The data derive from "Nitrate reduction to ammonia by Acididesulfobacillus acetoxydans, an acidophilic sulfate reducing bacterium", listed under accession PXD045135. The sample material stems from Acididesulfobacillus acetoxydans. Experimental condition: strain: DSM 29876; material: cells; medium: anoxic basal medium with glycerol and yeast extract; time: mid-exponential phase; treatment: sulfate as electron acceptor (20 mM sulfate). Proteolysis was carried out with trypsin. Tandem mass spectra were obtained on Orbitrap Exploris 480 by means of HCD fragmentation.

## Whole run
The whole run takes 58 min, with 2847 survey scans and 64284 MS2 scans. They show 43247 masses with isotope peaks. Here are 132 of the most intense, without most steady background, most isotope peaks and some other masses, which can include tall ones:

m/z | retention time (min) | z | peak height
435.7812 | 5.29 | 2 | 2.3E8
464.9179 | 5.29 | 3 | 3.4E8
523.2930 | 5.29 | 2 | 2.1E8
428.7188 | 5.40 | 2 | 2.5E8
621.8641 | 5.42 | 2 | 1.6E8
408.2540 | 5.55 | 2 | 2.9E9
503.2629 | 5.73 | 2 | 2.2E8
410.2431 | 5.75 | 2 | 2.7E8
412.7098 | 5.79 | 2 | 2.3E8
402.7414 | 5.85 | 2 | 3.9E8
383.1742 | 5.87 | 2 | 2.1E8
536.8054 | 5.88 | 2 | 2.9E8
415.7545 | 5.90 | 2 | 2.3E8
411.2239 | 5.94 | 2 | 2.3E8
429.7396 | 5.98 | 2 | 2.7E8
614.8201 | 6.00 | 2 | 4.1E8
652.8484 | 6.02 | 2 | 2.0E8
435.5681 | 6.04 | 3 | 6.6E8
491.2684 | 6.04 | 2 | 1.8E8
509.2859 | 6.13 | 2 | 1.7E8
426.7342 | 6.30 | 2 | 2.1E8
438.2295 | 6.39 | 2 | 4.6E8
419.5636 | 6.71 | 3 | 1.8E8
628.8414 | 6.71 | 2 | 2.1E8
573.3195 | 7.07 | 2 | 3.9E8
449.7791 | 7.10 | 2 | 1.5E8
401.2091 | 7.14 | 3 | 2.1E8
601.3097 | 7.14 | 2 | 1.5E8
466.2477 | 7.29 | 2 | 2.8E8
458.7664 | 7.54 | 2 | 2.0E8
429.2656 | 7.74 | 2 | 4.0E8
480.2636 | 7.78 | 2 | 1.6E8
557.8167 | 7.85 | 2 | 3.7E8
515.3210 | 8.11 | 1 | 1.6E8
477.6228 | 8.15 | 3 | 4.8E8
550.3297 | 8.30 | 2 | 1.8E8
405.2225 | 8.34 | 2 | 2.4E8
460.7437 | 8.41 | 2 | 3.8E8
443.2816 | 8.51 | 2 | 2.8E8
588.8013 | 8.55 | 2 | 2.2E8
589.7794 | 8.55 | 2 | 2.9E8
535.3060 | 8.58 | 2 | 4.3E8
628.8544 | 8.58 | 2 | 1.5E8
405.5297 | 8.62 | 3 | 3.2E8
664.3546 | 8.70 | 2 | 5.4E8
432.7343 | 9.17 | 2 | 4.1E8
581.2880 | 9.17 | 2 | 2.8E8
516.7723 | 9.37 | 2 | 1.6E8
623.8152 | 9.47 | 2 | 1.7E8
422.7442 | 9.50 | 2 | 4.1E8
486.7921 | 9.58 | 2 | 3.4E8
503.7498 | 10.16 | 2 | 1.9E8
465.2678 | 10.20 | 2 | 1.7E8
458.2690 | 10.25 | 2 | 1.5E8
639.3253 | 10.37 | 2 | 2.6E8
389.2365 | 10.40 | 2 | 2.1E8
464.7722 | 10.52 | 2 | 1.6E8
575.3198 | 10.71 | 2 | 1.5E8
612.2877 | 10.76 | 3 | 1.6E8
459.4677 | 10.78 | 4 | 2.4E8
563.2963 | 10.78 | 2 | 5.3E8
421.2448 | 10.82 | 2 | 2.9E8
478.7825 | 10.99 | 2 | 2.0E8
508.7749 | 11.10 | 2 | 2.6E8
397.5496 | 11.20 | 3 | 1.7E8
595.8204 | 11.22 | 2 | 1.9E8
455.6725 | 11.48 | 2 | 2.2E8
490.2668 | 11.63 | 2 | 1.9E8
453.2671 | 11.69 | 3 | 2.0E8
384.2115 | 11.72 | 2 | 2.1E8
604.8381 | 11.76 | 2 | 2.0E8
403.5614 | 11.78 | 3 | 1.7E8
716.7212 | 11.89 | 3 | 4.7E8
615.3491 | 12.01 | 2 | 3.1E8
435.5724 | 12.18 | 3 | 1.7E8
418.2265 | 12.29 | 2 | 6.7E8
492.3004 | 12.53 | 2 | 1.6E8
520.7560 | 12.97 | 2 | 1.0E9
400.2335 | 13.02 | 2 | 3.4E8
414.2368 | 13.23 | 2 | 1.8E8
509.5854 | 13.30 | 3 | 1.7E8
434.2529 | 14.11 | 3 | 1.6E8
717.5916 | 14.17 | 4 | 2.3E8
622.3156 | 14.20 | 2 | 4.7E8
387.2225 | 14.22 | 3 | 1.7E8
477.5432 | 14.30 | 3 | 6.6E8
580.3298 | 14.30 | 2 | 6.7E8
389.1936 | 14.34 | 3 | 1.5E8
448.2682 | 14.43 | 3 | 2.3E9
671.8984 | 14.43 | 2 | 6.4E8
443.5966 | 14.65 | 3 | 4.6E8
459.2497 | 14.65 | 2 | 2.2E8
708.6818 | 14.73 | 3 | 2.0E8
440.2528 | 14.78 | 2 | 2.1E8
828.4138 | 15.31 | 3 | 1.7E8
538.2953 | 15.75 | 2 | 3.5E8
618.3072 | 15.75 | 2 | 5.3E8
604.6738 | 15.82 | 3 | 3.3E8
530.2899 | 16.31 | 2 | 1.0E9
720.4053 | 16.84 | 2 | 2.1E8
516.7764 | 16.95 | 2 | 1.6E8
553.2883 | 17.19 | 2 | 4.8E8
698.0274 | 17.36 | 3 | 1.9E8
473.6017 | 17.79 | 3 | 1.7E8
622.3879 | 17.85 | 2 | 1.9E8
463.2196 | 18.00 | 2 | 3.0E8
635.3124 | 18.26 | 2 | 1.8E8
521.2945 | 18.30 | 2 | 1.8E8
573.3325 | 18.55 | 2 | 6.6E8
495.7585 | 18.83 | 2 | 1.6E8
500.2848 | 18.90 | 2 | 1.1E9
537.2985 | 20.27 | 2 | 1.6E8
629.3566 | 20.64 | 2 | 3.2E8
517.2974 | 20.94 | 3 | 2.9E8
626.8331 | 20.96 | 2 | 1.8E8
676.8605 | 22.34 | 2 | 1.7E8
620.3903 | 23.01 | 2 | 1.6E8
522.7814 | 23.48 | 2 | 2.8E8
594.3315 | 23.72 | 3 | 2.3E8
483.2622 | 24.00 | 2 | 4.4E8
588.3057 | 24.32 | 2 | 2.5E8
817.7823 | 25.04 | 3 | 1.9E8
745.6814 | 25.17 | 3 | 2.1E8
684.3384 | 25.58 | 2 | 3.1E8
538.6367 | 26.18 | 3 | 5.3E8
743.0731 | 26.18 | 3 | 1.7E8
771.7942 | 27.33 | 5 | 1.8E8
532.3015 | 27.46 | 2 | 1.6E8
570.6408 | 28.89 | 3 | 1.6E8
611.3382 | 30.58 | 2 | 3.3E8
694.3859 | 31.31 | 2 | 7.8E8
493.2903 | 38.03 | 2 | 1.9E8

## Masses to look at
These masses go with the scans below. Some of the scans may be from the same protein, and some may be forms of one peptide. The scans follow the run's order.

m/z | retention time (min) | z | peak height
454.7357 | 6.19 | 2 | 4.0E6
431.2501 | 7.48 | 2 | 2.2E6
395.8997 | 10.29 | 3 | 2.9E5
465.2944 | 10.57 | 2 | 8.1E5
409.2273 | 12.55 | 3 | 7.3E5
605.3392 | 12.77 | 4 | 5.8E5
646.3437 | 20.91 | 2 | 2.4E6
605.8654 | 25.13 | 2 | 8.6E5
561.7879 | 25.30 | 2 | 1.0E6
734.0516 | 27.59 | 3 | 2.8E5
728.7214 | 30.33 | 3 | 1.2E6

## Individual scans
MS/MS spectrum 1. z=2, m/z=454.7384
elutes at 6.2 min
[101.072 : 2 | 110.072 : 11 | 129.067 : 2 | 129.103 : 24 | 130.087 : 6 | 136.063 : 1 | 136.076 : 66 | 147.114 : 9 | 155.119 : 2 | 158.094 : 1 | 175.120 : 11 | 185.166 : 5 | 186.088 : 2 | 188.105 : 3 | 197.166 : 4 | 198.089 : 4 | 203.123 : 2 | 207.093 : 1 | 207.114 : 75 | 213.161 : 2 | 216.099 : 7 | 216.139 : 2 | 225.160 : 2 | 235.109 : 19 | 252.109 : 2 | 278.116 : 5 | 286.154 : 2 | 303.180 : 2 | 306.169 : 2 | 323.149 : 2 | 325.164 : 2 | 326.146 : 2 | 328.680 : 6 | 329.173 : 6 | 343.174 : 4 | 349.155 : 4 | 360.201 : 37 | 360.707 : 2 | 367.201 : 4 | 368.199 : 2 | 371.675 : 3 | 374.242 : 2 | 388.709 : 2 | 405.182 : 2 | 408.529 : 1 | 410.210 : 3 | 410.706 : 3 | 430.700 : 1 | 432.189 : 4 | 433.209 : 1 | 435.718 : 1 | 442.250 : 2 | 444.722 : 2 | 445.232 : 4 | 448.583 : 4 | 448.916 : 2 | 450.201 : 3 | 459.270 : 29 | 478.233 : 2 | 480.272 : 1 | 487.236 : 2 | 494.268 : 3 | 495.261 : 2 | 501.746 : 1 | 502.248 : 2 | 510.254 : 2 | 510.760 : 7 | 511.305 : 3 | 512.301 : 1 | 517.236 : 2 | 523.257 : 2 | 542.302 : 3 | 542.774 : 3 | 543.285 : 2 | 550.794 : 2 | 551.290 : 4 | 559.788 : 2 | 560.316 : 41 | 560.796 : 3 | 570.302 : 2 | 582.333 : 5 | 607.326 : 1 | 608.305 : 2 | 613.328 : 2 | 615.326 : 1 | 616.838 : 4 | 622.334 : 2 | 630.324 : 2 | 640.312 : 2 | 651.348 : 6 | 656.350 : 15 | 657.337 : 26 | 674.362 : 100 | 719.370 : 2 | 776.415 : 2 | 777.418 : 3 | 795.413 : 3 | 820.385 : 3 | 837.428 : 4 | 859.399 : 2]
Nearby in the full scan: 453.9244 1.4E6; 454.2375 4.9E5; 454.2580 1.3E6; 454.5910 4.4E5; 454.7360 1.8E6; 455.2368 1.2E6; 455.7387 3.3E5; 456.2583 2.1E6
Putative peptide: AYNTVGQR (confidence 99%)
Matched peaks:
m/z 175.120: y1
m/z 303.180: y2
m/z 360.201: y3
m/z 459.270: y4
m/z 560.316: y5
m/z 674.362: y6
m/z 837.428: y7
m/z 235.109: b2
m/z 349.155: b3
m/z 450.201: b4
m/z 158.094: y1-NH3
m/z 286.154: y2-NH3
m/z 343.174: y3-NH3
m/z 542.302: y5-H2O
m/z 656.350: y6-H2O
m/z 657.337: y6-NH3
m/z 328.680: y6-H2O^2
m/z 329.173: y6-NH3^2
m/z 410.210: y7-H2O^2
m/z 410.706: y7-NH3^2
m/z 432.189: b4-H2O
m/z 207.114: a2
m/z 186.088: internal-GQ
m/z 188.105: internal-NT-CO
m/z 198.089: internal-NT-H2O
m/z 216.099: internal-NT
m/z 278.116: internal-YN
m/z 478.233: internal-YNTV
m/z 101.072: imm. Q
m/z 136.076: imm. Y

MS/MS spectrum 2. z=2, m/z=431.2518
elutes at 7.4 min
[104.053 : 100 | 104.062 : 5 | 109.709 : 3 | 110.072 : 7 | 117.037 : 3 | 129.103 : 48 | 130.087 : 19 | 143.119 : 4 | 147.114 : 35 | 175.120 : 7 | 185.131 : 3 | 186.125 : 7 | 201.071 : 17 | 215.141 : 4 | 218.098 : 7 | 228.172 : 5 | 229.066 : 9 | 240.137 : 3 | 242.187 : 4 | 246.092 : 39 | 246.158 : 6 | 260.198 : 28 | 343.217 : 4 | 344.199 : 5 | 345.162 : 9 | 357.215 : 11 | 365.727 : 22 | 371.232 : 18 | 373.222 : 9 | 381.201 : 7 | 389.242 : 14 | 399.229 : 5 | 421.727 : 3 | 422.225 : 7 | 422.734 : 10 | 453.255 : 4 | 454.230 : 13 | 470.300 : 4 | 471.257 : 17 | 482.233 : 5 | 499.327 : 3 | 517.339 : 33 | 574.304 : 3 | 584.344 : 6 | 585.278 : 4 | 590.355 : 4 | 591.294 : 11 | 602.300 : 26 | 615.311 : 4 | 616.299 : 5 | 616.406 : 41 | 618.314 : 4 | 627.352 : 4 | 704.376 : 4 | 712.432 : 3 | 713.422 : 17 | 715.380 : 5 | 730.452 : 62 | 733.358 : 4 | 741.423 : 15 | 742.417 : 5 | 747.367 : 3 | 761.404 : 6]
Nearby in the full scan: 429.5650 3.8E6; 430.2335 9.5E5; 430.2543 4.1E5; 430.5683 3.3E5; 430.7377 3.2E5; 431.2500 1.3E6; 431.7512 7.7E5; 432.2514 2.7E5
Putative peptide: MNVKEIK (confidence 99%)
Matched peaks:
m/z 147.114: y1
m/z 260.198: y2
m/z 389.242: y3
m/z 517.339: y4
m/z 616.406: y5
m/z 730.452: y6
m/z 365.727: y6^2
m/z 246.092: b2
m/z 345.162: b3
m/z 602.300: b5
m/z 715.380: b6
m/z 129.103: y1-H2O
m/z 130.087: y1-NH3
m/z 242.187: y2-H2O
m/z 371.232: y3-H2O
m/z 499.327: y4-H2O
m/z 712.432: y6-H2O
m/z 713.422: y6-NH3
m/z 357.215: y6-NH3^2
m/z 229.066: b2-NH3
m/z 585.278: b5-NH3
m/z 218.098: a2
m/z 574.304: a5
m/z 422.734: precursor-NH3^2
m/z 228.172: internal-VK
m/z 470.300: internal-VKEI
m/z 471.257: internal-NVKE
m/z 104.053: imm. M

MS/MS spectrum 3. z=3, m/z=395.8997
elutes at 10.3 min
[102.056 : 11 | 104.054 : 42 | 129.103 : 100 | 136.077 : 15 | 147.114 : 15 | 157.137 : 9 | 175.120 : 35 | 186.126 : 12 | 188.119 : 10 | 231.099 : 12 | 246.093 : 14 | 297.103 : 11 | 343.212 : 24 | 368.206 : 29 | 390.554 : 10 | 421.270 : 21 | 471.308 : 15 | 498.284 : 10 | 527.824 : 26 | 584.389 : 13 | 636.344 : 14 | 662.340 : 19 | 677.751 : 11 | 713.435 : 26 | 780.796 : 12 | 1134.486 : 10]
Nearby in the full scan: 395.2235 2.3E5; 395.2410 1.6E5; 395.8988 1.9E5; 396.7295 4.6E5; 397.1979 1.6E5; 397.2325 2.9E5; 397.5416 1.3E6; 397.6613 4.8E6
Compared with scan 2, the neutral mass is about 324.19 Da heavier. The peaks in common include scan 2's b2. Shifted by that mass, divided by the ion's charge: that scan's y1 to 471.308 (y4 here), y2 to 584.389 (y5 here), y3 to 713.435 (y6 here), y6^2 to 527.824 (y9^2 here).
Putative peptide: MNVKEIKAPR (confidence 99%)
Matched peaks:
m/z 175.120: y1
m/z 343.212: y3
m/z 471.308: y4
m/z 584.389: y5
m/z 713.435: y6
m/z 421.270: y7^2
m/z 527.824: y9^2
m/z 246.093: b2
m/z 102.056: imm. E
m/z 104.054: imm. M

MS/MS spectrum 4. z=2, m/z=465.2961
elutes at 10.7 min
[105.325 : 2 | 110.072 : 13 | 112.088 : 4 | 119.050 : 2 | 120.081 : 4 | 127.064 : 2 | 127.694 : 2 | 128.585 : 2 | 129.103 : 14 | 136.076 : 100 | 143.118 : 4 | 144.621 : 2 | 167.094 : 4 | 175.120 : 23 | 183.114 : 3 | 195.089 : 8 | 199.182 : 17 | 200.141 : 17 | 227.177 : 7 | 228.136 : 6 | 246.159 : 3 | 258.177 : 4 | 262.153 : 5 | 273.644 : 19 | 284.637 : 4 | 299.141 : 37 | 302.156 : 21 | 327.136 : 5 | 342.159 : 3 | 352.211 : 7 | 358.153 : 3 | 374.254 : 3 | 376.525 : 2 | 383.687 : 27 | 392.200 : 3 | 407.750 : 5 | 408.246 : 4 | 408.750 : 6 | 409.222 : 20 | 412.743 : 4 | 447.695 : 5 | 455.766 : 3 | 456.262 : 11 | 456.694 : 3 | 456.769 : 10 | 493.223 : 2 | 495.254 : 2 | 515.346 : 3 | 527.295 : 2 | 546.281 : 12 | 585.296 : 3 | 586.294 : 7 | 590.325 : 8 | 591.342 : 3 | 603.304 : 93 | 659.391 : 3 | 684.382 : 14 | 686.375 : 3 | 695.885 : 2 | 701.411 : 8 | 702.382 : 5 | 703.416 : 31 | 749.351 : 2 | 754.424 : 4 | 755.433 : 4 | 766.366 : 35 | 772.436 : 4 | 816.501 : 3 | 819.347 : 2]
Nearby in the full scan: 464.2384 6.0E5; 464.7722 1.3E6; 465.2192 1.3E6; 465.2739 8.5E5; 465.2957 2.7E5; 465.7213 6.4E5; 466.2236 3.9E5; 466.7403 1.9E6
Putative peptide: LILTDKAR (confidence 98%)
Matched peaks:
m/z 175.120: y1
m/z 246.159: y2
m/z 374.254: y3
m/z 590.325: y5
m/z 703.416: y6
m/z 352.211: y6^2
m/z 816.501: y7
m/z 408.750: y7^2
m/z 227.177: b2
m/z 199.182: a2
m/z 112.088: imm. R-NH3

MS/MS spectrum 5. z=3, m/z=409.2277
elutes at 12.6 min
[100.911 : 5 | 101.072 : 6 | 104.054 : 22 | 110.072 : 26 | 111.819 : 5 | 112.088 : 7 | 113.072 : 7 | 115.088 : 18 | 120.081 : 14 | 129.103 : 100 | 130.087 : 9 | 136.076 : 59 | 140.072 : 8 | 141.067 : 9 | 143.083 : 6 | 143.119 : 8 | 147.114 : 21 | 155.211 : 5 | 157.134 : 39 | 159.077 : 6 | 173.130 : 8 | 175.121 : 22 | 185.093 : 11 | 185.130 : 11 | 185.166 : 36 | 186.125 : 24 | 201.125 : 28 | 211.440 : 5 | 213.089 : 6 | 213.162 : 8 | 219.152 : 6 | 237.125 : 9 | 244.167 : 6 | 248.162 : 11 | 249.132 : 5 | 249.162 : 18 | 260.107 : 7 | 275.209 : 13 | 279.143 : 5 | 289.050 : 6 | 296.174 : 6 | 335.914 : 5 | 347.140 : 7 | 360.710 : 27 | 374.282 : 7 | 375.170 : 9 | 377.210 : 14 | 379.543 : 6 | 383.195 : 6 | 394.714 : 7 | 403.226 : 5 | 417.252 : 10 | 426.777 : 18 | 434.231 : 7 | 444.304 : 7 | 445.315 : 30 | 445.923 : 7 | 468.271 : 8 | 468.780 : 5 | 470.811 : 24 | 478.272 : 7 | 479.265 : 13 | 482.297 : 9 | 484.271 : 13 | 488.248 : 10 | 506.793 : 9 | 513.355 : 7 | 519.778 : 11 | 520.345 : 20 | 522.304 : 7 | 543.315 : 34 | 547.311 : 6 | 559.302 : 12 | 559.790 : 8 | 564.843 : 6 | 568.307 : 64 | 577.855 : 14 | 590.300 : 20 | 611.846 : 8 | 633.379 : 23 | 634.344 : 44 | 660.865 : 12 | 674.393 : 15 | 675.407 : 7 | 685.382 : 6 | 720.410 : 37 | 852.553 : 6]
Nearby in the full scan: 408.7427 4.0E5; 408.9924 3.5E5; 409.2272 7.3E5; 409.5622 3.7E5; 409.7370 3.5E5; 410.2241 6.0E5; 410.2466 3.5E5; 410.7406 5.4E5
Putative peptide: QTYISGMAVKK (confidence 99%)
Matched peaks:
m/z 147.114: y1
m/z 275.209: y2
m/z 374.282: y3
m/z 445.315: y4
m/z 633.379: y6
m/z 720.410: y7
m/z 360.710: y7^2
m/z 417.252: y8^2
m/z 129.103: y1-H2O
m/z 130.087: y1-NH3
m/z 213.089: b2-NH3
m/z 375.170: b3-H2O
m/z 101.072: a1
m/z 403.226: precursor-H2O^3
m/z 260.107: internal-GMA
m/z 347.140: internal-SGMA
m/z 104.054: imm. M
m/z 136.076: imm. Y

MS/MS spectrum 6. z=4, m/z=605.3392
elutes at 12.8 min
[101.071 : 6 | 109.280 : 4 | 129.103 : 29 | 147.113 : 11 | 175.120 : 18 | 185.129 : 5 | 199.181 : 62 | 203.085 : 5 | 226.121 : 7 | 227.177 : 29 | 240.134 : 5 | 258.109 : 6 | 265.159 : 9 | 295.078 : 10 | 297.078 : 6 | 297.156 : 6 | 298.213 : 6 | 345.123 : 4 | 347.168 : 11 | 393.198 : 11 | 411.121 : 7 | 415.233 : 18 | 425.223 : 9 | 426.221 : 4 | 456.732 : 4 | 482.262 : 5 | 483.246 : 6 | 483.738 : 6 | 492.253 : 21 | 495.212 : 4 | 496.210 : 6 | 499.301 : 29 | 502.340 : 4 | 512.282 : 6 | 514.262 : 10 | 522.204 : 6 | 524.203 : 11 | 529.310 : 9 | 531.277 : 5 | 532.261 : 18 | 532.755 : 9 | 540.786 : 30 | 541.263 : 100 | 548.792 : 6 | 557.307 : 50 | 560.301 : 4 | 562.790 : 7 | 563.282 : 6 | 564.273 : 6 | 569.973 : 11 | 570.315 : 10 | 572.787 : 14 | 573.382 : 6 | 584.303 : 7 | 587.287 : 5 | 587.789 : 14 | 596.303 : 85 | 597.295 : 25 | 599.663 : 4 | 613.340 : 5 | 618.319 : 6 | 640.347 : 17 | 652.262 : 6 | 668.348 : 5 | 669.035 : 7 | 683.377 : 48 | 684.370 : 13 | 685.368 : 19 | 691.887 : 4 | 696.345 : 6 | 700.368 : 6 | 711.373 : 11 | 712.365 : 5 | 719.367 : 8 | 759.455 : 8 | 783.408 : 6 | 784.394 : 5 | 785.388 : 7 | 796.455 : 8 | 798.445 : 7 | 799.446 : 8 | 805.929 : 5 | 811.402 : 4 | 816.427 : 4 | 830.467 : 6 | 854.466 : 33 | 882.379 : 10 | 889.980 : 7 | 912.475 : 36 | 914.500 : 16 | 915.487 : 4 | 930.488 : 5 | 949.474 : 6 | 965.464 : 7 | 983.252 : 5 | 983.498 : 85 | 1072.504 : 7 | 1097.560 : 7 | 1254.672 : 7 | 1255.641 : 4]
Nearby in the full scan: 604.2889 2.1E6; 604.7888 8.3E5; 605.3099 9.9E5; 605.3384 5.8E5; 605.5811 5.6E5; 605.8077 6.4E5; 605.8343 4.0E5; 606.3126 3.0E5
Putative peptide: KQSAPQAPVEKHDTAAWANIKK (confidence 90%)
Matched peaks:
m/z 147.113: y1
m/z 502.340: y4
m/z 573.382: y5
m/z 759.455: y6
m/z 1254.672: y11
m/z 691.887: y12^2
m/z 805.929: y14^2
m/z 854.466: y15^2
m/z 569.973: y15^3
m/z 889.980: y16^2
m/z 415.233: b4
m/z 512.282: b5
m/z 640.347: b6
m/z 711.373: b7
m/z 129.103: y1-H2O
m/z 683.377: y12-NH3^2
m/z 240.134: b2-NH3
m/z 101.071: imm. Q

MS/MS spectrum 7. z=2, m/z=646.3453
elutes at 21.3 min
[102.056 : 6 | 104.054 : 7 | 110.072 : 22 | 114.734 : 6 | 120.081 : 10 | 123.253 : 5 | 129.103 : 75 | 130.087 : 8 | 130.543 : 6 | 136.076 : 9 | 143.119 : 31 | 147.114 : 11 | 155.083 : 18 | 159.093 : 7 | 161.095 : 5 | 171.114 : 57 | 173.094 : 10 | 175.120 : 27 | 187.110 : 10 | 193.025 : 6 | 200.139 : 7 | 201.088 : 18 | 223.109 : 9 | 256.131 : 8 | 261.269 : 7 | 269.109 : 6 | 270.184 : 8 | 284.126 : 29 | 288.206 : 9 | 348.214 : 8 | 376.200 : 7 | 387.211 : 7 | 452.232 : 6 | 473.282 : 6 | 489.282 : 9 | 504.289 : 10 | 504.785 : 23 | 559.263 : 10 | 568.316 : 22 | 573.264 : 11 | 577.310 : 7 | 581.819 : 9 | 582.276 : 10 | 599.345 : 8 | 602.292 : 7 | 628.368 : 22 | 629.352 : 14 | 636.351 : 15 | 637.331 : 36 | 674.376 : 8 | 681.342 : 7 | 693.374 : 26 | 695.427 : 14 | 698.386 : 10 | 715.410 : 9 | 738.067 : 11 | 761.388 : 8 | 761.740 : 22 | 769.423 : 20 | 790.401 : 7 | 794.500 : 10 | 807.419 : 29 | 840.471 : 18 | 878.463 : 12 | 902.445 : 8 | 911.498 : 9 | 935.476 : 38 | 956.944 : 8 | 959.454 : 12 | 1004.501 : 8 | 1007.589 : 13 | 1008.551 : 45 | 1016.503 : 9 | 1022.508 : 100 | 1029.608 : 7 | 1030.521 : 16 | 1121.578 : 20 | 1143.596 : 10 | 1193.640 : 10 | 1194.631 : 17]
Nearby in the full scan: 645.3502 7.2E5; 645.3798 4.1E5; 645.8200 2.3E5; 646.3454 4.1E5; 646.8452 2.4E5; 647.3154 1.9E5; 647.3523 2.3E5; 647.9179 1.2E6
Putative peptide: VAVSGANGFLNSR (confidence 99%)
Matched peaks:
m/z 175.120: y1
m/z 376.200: y3
m/z 489.282: y4
m/z 636.351: y5
m/z 693.374: y6
m/z 807.419: y7
m/z 878.463: y8
m/z 935.476: y9
m/z 1022.508: y10
m/z 1121.578: y11
m/z 171.114: b2
m/z 270.184: b3
m/z 1004.501: y10-H2O
m/z 143.119: a2
m/z 120.081: imm. F

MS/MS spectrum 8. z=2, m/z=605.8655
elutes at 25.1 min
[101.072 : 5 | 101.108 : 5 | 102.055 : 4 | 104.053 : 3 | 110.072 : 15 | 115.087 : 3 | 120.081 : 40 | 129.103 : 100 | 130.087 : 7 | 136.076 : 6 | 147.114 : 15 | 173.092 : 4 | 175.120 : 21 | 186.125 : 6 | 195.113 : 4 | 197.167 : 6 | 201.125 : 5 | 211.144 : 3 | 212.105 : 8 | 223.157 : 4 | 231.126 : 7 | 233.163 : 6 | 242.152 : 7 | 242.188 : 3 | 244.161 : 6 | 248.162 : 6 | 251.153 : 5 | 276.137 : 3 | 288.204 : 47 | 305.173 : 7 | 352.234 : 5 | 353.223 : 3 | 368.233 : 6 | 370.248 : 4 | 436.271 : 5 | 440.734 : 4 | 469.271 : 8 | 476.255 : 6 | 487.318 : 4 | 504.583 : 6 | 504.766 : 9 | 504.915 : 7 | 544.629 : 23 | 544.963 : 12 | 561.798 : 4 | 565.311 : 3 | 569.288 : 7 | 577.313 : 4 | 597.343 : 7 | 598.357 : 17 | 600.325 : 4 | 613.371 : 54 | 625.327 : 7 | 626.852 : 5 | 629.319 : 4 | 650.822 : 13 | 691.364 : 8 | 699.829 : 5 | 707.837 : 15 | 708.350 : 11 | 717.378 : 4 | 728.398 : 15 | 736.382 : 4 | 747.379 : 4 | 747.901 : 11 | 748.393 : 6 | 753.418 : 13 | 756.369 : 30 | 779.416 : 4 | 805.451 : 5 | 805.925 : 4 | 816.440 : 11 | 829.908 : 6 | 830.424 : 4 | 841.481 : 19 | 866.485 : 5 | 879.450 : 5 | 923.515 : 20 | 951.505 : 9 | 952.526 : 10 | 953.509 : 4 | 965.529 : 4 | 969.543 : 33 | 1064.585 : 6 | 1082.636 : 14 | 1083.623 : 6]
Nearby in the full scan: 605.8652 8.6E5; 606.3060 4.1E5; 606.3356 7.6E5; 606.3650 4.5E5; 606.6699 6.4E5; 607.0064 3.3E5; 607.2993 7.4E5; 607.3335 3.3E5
Putative peptide: KIQLDPIDLR (confidence 99%)
Matched peaks:
m/z 175.120: y1
m/z 288.204: y2
m/z 613.371: y5
m/z 728.398: y6
m/z 841.481: y7
m/z 969.543: y8
m/z 1082.636: y9
m/z 242.188: b2
m/z 370.248: b3
m/z 598.357: b5
m/z 923.515: b8
m/z 952.526: y8-NH3
m/z 352.234: b3-H2O
m/z 353.223: b3-NH3
m/z 101.108: a1
m/z 597.343: precursor-NH3^2
m/z 101.072: imm. Q
Probably co-isolated: GKHIEVTDALKDYVTK, charge 3, m/z 606.33; its peaks: y1 147.114, b2 186.125, y2 248.162, b4 436.271, b5 565.311, y5 625.327, y6 753.418, b10 1064.585

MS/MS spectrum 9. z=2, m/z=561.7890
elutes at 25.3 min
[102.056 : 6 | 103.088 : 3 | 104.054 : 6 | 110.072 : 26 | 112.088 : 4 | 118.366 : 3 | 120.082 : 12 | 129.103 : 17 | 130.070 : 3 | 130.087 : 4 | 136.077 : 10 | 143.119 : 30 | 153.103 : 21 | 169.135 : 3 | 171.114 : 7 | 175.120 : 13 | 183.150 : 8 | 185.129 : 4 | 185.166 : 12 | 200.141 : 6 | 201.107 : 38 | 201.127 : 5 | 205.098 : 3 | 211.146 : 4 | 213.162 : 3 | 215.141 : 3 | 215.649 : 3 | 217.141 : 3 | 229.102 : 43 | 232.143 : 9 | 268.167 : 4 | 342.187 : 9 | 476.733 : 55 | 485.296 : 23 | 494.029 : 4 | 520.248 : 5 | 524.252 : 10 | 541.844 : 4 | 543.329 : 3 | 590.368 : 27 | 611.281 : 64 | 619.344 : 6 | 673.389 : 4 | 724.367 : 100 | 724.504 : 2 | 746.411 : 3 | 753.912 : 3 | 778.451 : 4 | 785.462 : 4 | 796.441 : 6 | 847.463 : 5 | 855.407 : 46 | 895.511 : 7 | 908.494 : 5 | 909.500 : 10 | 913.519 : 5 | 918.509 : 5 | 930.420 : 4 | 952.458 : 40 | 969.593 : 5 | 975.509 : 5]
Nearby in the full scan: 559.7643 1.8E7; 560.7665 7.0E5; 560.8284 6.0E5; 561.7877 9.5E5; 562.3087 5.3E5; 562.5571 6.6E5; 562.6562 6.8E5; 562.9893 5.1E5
Putative peptide: GIPMISYEGR (confidence 99%)
Matched peaks:
m/z 175.120: y1
m/z 232.143: y2
m/z 524.252: y4
m/z 611.281: y5
m/z 724.367: y6
m/z 855.407: y7
m/z 952.458: y8
m/z 476.733: y8^2
m/z 171.114: b2
m/z 268.167: b3
m/z 153.103: b2-H2O
m/z 143.119: a2
m/z 183.150: internal-IP-CO
m/z 201.107: internal-PM-CO
m/z 201.127: internal-IS
m/z 211.146: internal-IP
m/z 229.102: internal-PM
m/z 342.187: internal-IPM
m/z 102.056: imm. E
m/z 104.054: imm. M
m/z 112.088: imm. R-NH3
m/z 136.077: imm. Y

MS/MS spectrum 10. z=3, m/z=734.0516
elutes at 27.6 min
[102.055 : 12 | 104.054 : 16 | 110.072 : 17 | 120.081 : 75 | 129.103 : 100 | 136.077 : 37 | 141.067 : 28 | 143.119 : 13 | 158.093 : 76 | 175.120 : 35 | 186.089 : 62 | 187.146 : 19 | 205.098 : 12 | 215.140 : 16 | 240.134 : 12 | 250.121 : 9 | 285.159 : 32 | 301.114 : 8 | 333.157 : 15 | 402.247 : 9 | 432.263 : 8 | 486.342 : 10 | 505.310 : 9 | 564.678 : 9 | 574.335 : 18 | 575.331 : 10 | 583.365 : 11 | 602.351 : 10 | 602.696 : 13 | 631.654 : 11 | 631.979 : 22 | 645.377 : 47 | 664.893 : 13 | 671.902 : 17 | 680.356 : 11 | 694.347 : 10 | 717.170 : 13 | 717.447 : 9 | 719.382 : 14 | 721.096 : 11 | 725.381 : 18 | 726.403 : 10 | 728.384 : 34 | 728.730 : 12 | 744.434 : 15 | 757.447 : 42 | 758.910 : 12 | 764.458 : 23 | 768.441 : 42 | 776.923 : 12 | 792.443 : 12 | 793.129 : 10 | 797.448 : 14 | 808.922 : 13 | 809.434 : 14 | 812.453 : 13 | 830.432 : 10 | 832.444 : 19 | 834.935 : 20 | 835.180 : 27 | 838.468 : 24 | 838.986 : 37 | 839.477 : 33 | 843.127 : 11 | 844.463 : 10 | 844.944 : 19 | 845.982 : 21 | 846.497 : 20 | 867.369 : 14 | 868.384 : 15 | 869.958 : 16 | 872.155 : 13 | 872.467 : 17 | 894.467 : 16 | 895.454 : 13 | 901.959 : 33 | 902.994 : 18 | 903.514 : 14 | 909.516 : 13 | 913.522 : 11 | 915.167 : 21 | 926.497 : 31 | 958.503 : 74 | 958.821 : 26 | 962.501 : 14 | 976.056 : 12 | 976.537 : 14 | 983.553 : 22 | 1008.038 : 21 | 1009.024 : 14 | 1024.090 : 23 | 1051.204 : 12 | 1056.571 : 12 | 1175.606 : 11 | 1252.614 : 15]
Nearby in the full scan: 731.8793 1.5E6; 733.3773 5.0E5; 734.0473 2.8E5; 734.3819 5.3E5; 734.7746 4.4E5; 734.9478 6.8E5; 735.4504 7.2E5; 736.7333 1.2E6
Putative peptide: NAVLDATGVAFNRLPM(ox)NPQR (confidence 90%)
Matched peaks:
m/z 175.120: y1
m/z 680.356: y11^2
m/z 808.922: y14^2
m/z 901.959: y16^2
m/z 958.503: y17^2
m/z 1008.038: y18^2
m/z 186.089: b2
m/z 285.159: b3
m/z 776.923: y14-CH4SO^2
m/z 869.958: y16-CH4SO^2
m/z 926.497: y17-CH4SO^2
m/z 894.467: b10-H2O
m/z 895.454: b10-NH3
m/z 834.935: b16-H2O^2
m/z 158.093: a2
m/z 728.384: precursor-NH3^3
m/z 333.157: internal-AFN
m/z 104.054: imm. M
m/z 120.081: imm. F
Probably co-isolated: MGHPESEVYLSGPAVAAASAVR, charge 3, m/z 733.71; its peaks: y4 432.263, y6 574.335, y7 645.377, b8 867.369

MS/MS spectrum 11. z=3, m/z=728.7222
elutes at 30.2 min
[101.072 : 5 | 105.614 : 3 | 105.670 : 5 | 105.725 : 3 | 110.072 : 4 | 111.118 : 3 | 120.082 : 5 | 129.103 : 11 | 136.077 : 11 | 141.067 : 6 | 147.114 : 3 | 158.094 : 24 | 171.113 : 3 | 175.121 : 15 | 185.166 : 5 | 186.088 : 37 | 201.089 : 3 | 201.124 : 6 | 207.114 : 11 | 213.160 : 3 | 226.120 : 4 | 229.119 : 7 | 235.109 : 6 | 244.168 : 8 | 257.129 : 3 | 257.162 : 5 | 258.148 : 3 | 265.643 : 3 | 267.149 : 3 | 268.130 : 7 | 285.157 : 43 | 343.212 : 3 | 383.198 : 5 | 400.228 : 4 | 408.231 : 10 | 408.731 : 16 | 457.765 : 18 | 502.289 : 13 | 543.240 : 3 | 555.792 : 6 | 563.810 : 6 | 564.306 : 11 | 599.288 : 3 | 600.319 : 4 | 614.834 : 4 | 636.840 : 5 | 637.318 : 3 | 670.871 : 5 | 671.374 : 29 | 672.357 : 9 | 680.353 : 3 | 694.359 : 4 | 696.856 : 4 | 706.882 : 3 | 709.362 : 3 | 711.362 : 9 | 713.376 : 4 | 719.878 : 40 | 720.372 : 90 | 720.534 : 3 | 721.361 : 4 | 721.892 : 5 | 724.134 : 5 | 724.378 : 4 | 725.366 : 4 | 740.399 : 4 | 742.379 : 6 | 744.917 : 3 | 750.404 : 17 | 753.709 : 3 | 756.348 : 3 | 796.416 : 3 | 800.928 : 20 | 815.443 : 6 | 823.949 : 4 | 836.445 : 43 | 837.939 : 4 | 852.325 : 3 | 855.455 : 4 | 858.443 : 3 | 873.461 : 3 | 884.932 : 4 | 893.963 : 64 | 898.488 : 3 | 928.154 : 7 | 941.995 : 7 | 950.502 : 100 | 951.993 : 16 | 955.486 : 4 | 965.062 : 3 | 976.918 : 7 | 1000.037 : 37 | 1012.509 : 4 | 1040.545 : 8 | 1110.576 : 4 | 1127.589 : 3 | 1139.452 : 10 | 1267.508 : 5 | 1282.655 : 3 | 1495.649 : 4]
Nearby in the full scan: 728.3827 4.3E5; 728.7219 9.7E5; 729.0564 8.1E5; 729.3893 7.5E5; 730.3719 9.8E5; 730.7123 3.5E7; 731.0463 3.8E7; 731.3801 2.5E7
Relative to scan 10, this peptide measures about 15.99 Da lighter. Recurring here: scan 10's b2, b3 and y1. Moved by the same mass, divided by the ion's charge: scan 10's y11^2 to 672.357, y14^2 to 800.928, y16^2 to 893.963, y17^2 to 950.502, y18^2 to 1000.037.
Putative peptide: NAVLDATGVAFNRLPMNPQR (confidence 99%)
Matched peaks:
m/z 175.121: y1
m/z 855.455: y7
m/z 636.840: y10^2
m/z 672.357: y11^2
m/z 750.404: y13^2
m/z 800.928: y14^2
m/z 836.445: y15^2
m/z 893.963: y16^2
m/z 950.502: y17^2
m/z 1000.037: y18^2
m/z 186.088: b2
m/z 285.157: b3
m/z 742.379: b8
m/z 721.892: b14^2
m/z 941.995: y17-NH3^2
m/z 267.149: b3-H2O
m/z 268.130: b3-NH3
m/z 713.376: b14-NH3^2
m/z 158.094: a2
m/z 257.162: a3
m/z 171.113: internal-AV
m/z 185.166: internal-VL-CO
m/z 201.124: internal-LD-CO
m/z 213.160: internal-VL
m/z 226.120: internal-PQ
m/z 229.119: internal-LD
m/z 258.148: internal-TGV
m/z 101.072: imm. Q
m/z 120.082: imm. F

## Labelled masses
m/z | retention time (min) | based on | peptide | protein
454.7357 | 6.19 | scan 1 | AYNTVGQR | Aldehyde oxidase and xanthine dehydrogenase, a/b hammerhead domain protein (A0A8S0W9Z3)
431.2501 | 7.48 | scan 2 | MNVKEIK | 1-deoxy-D-xylulose-5-phosphate synthase (A0A8S0X1R0)
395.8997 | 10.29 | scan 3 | MNVKEIKAPR | 1-deoxy-D-xylulose-5-phosphate synthase (A0A8S0X1R0)
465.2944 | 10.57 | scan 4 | LILTDKAR | Aldehyde oxidase and xanthine dehydrogenase, a/b hammerhead domain protein (A0A8S0W9Z3)
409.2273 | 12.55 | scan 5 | QTYISGMAVKK | Aldehyde oxidase and xanthine dehydrogenase, a/b hammerhead domain protein (A0A8S0W9Z3)
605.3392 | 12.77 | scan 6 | KQSAPQAPVEKHDTAAWANIKK | DUF3787 domain-containing protein (A0A8S0WMB6)
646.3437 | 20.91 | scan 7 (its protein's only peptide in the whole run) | VAVSGANGFLNSR | dTDP-4-dehydrorhamnose reductase (A0A8S0X3H7) (rests on one peptide)
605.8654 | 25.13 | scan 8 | KIQLDPIDLR | a variant or close relative of Aldehyde oxidase and xanthine dehydrogenase, a/b hammerhead domain protein (A0A8S0W9Z3)
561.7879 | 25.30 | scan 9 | GIPMISYEGR | xylA
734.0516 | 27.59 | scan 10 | NAVLDATGVAFNRLPM(ox)NPQR | Aldehyde oxidase and xanthine dehydrogenase, a/b hammerhead domain protein (A0A8S0W9Z3)
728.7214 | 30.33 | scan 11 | NAVLDATGVAFNRLPMNPQR | Aldehyde oxidase and xanthine dehydrogenase, a/b hammerhead domain protein (A0A8S0W9Z3)

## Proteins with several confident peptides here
- Scans 1, 4, 5, 8, 10 and 11: 5 peptides of Aldehyde oxidase and xanthine dehydrogenase, a/b hammerhead domain protein (DEACI_0301, A0A8S0W9Z3) or of its close relatives.
- Scans 2 and 3: 2 peptides of 1-deoxy-D-xylulose-5-phosphate synthase (DEACI_0480, A0A8S0X1R0). These scans cover residues 1-10 of its 312 residues.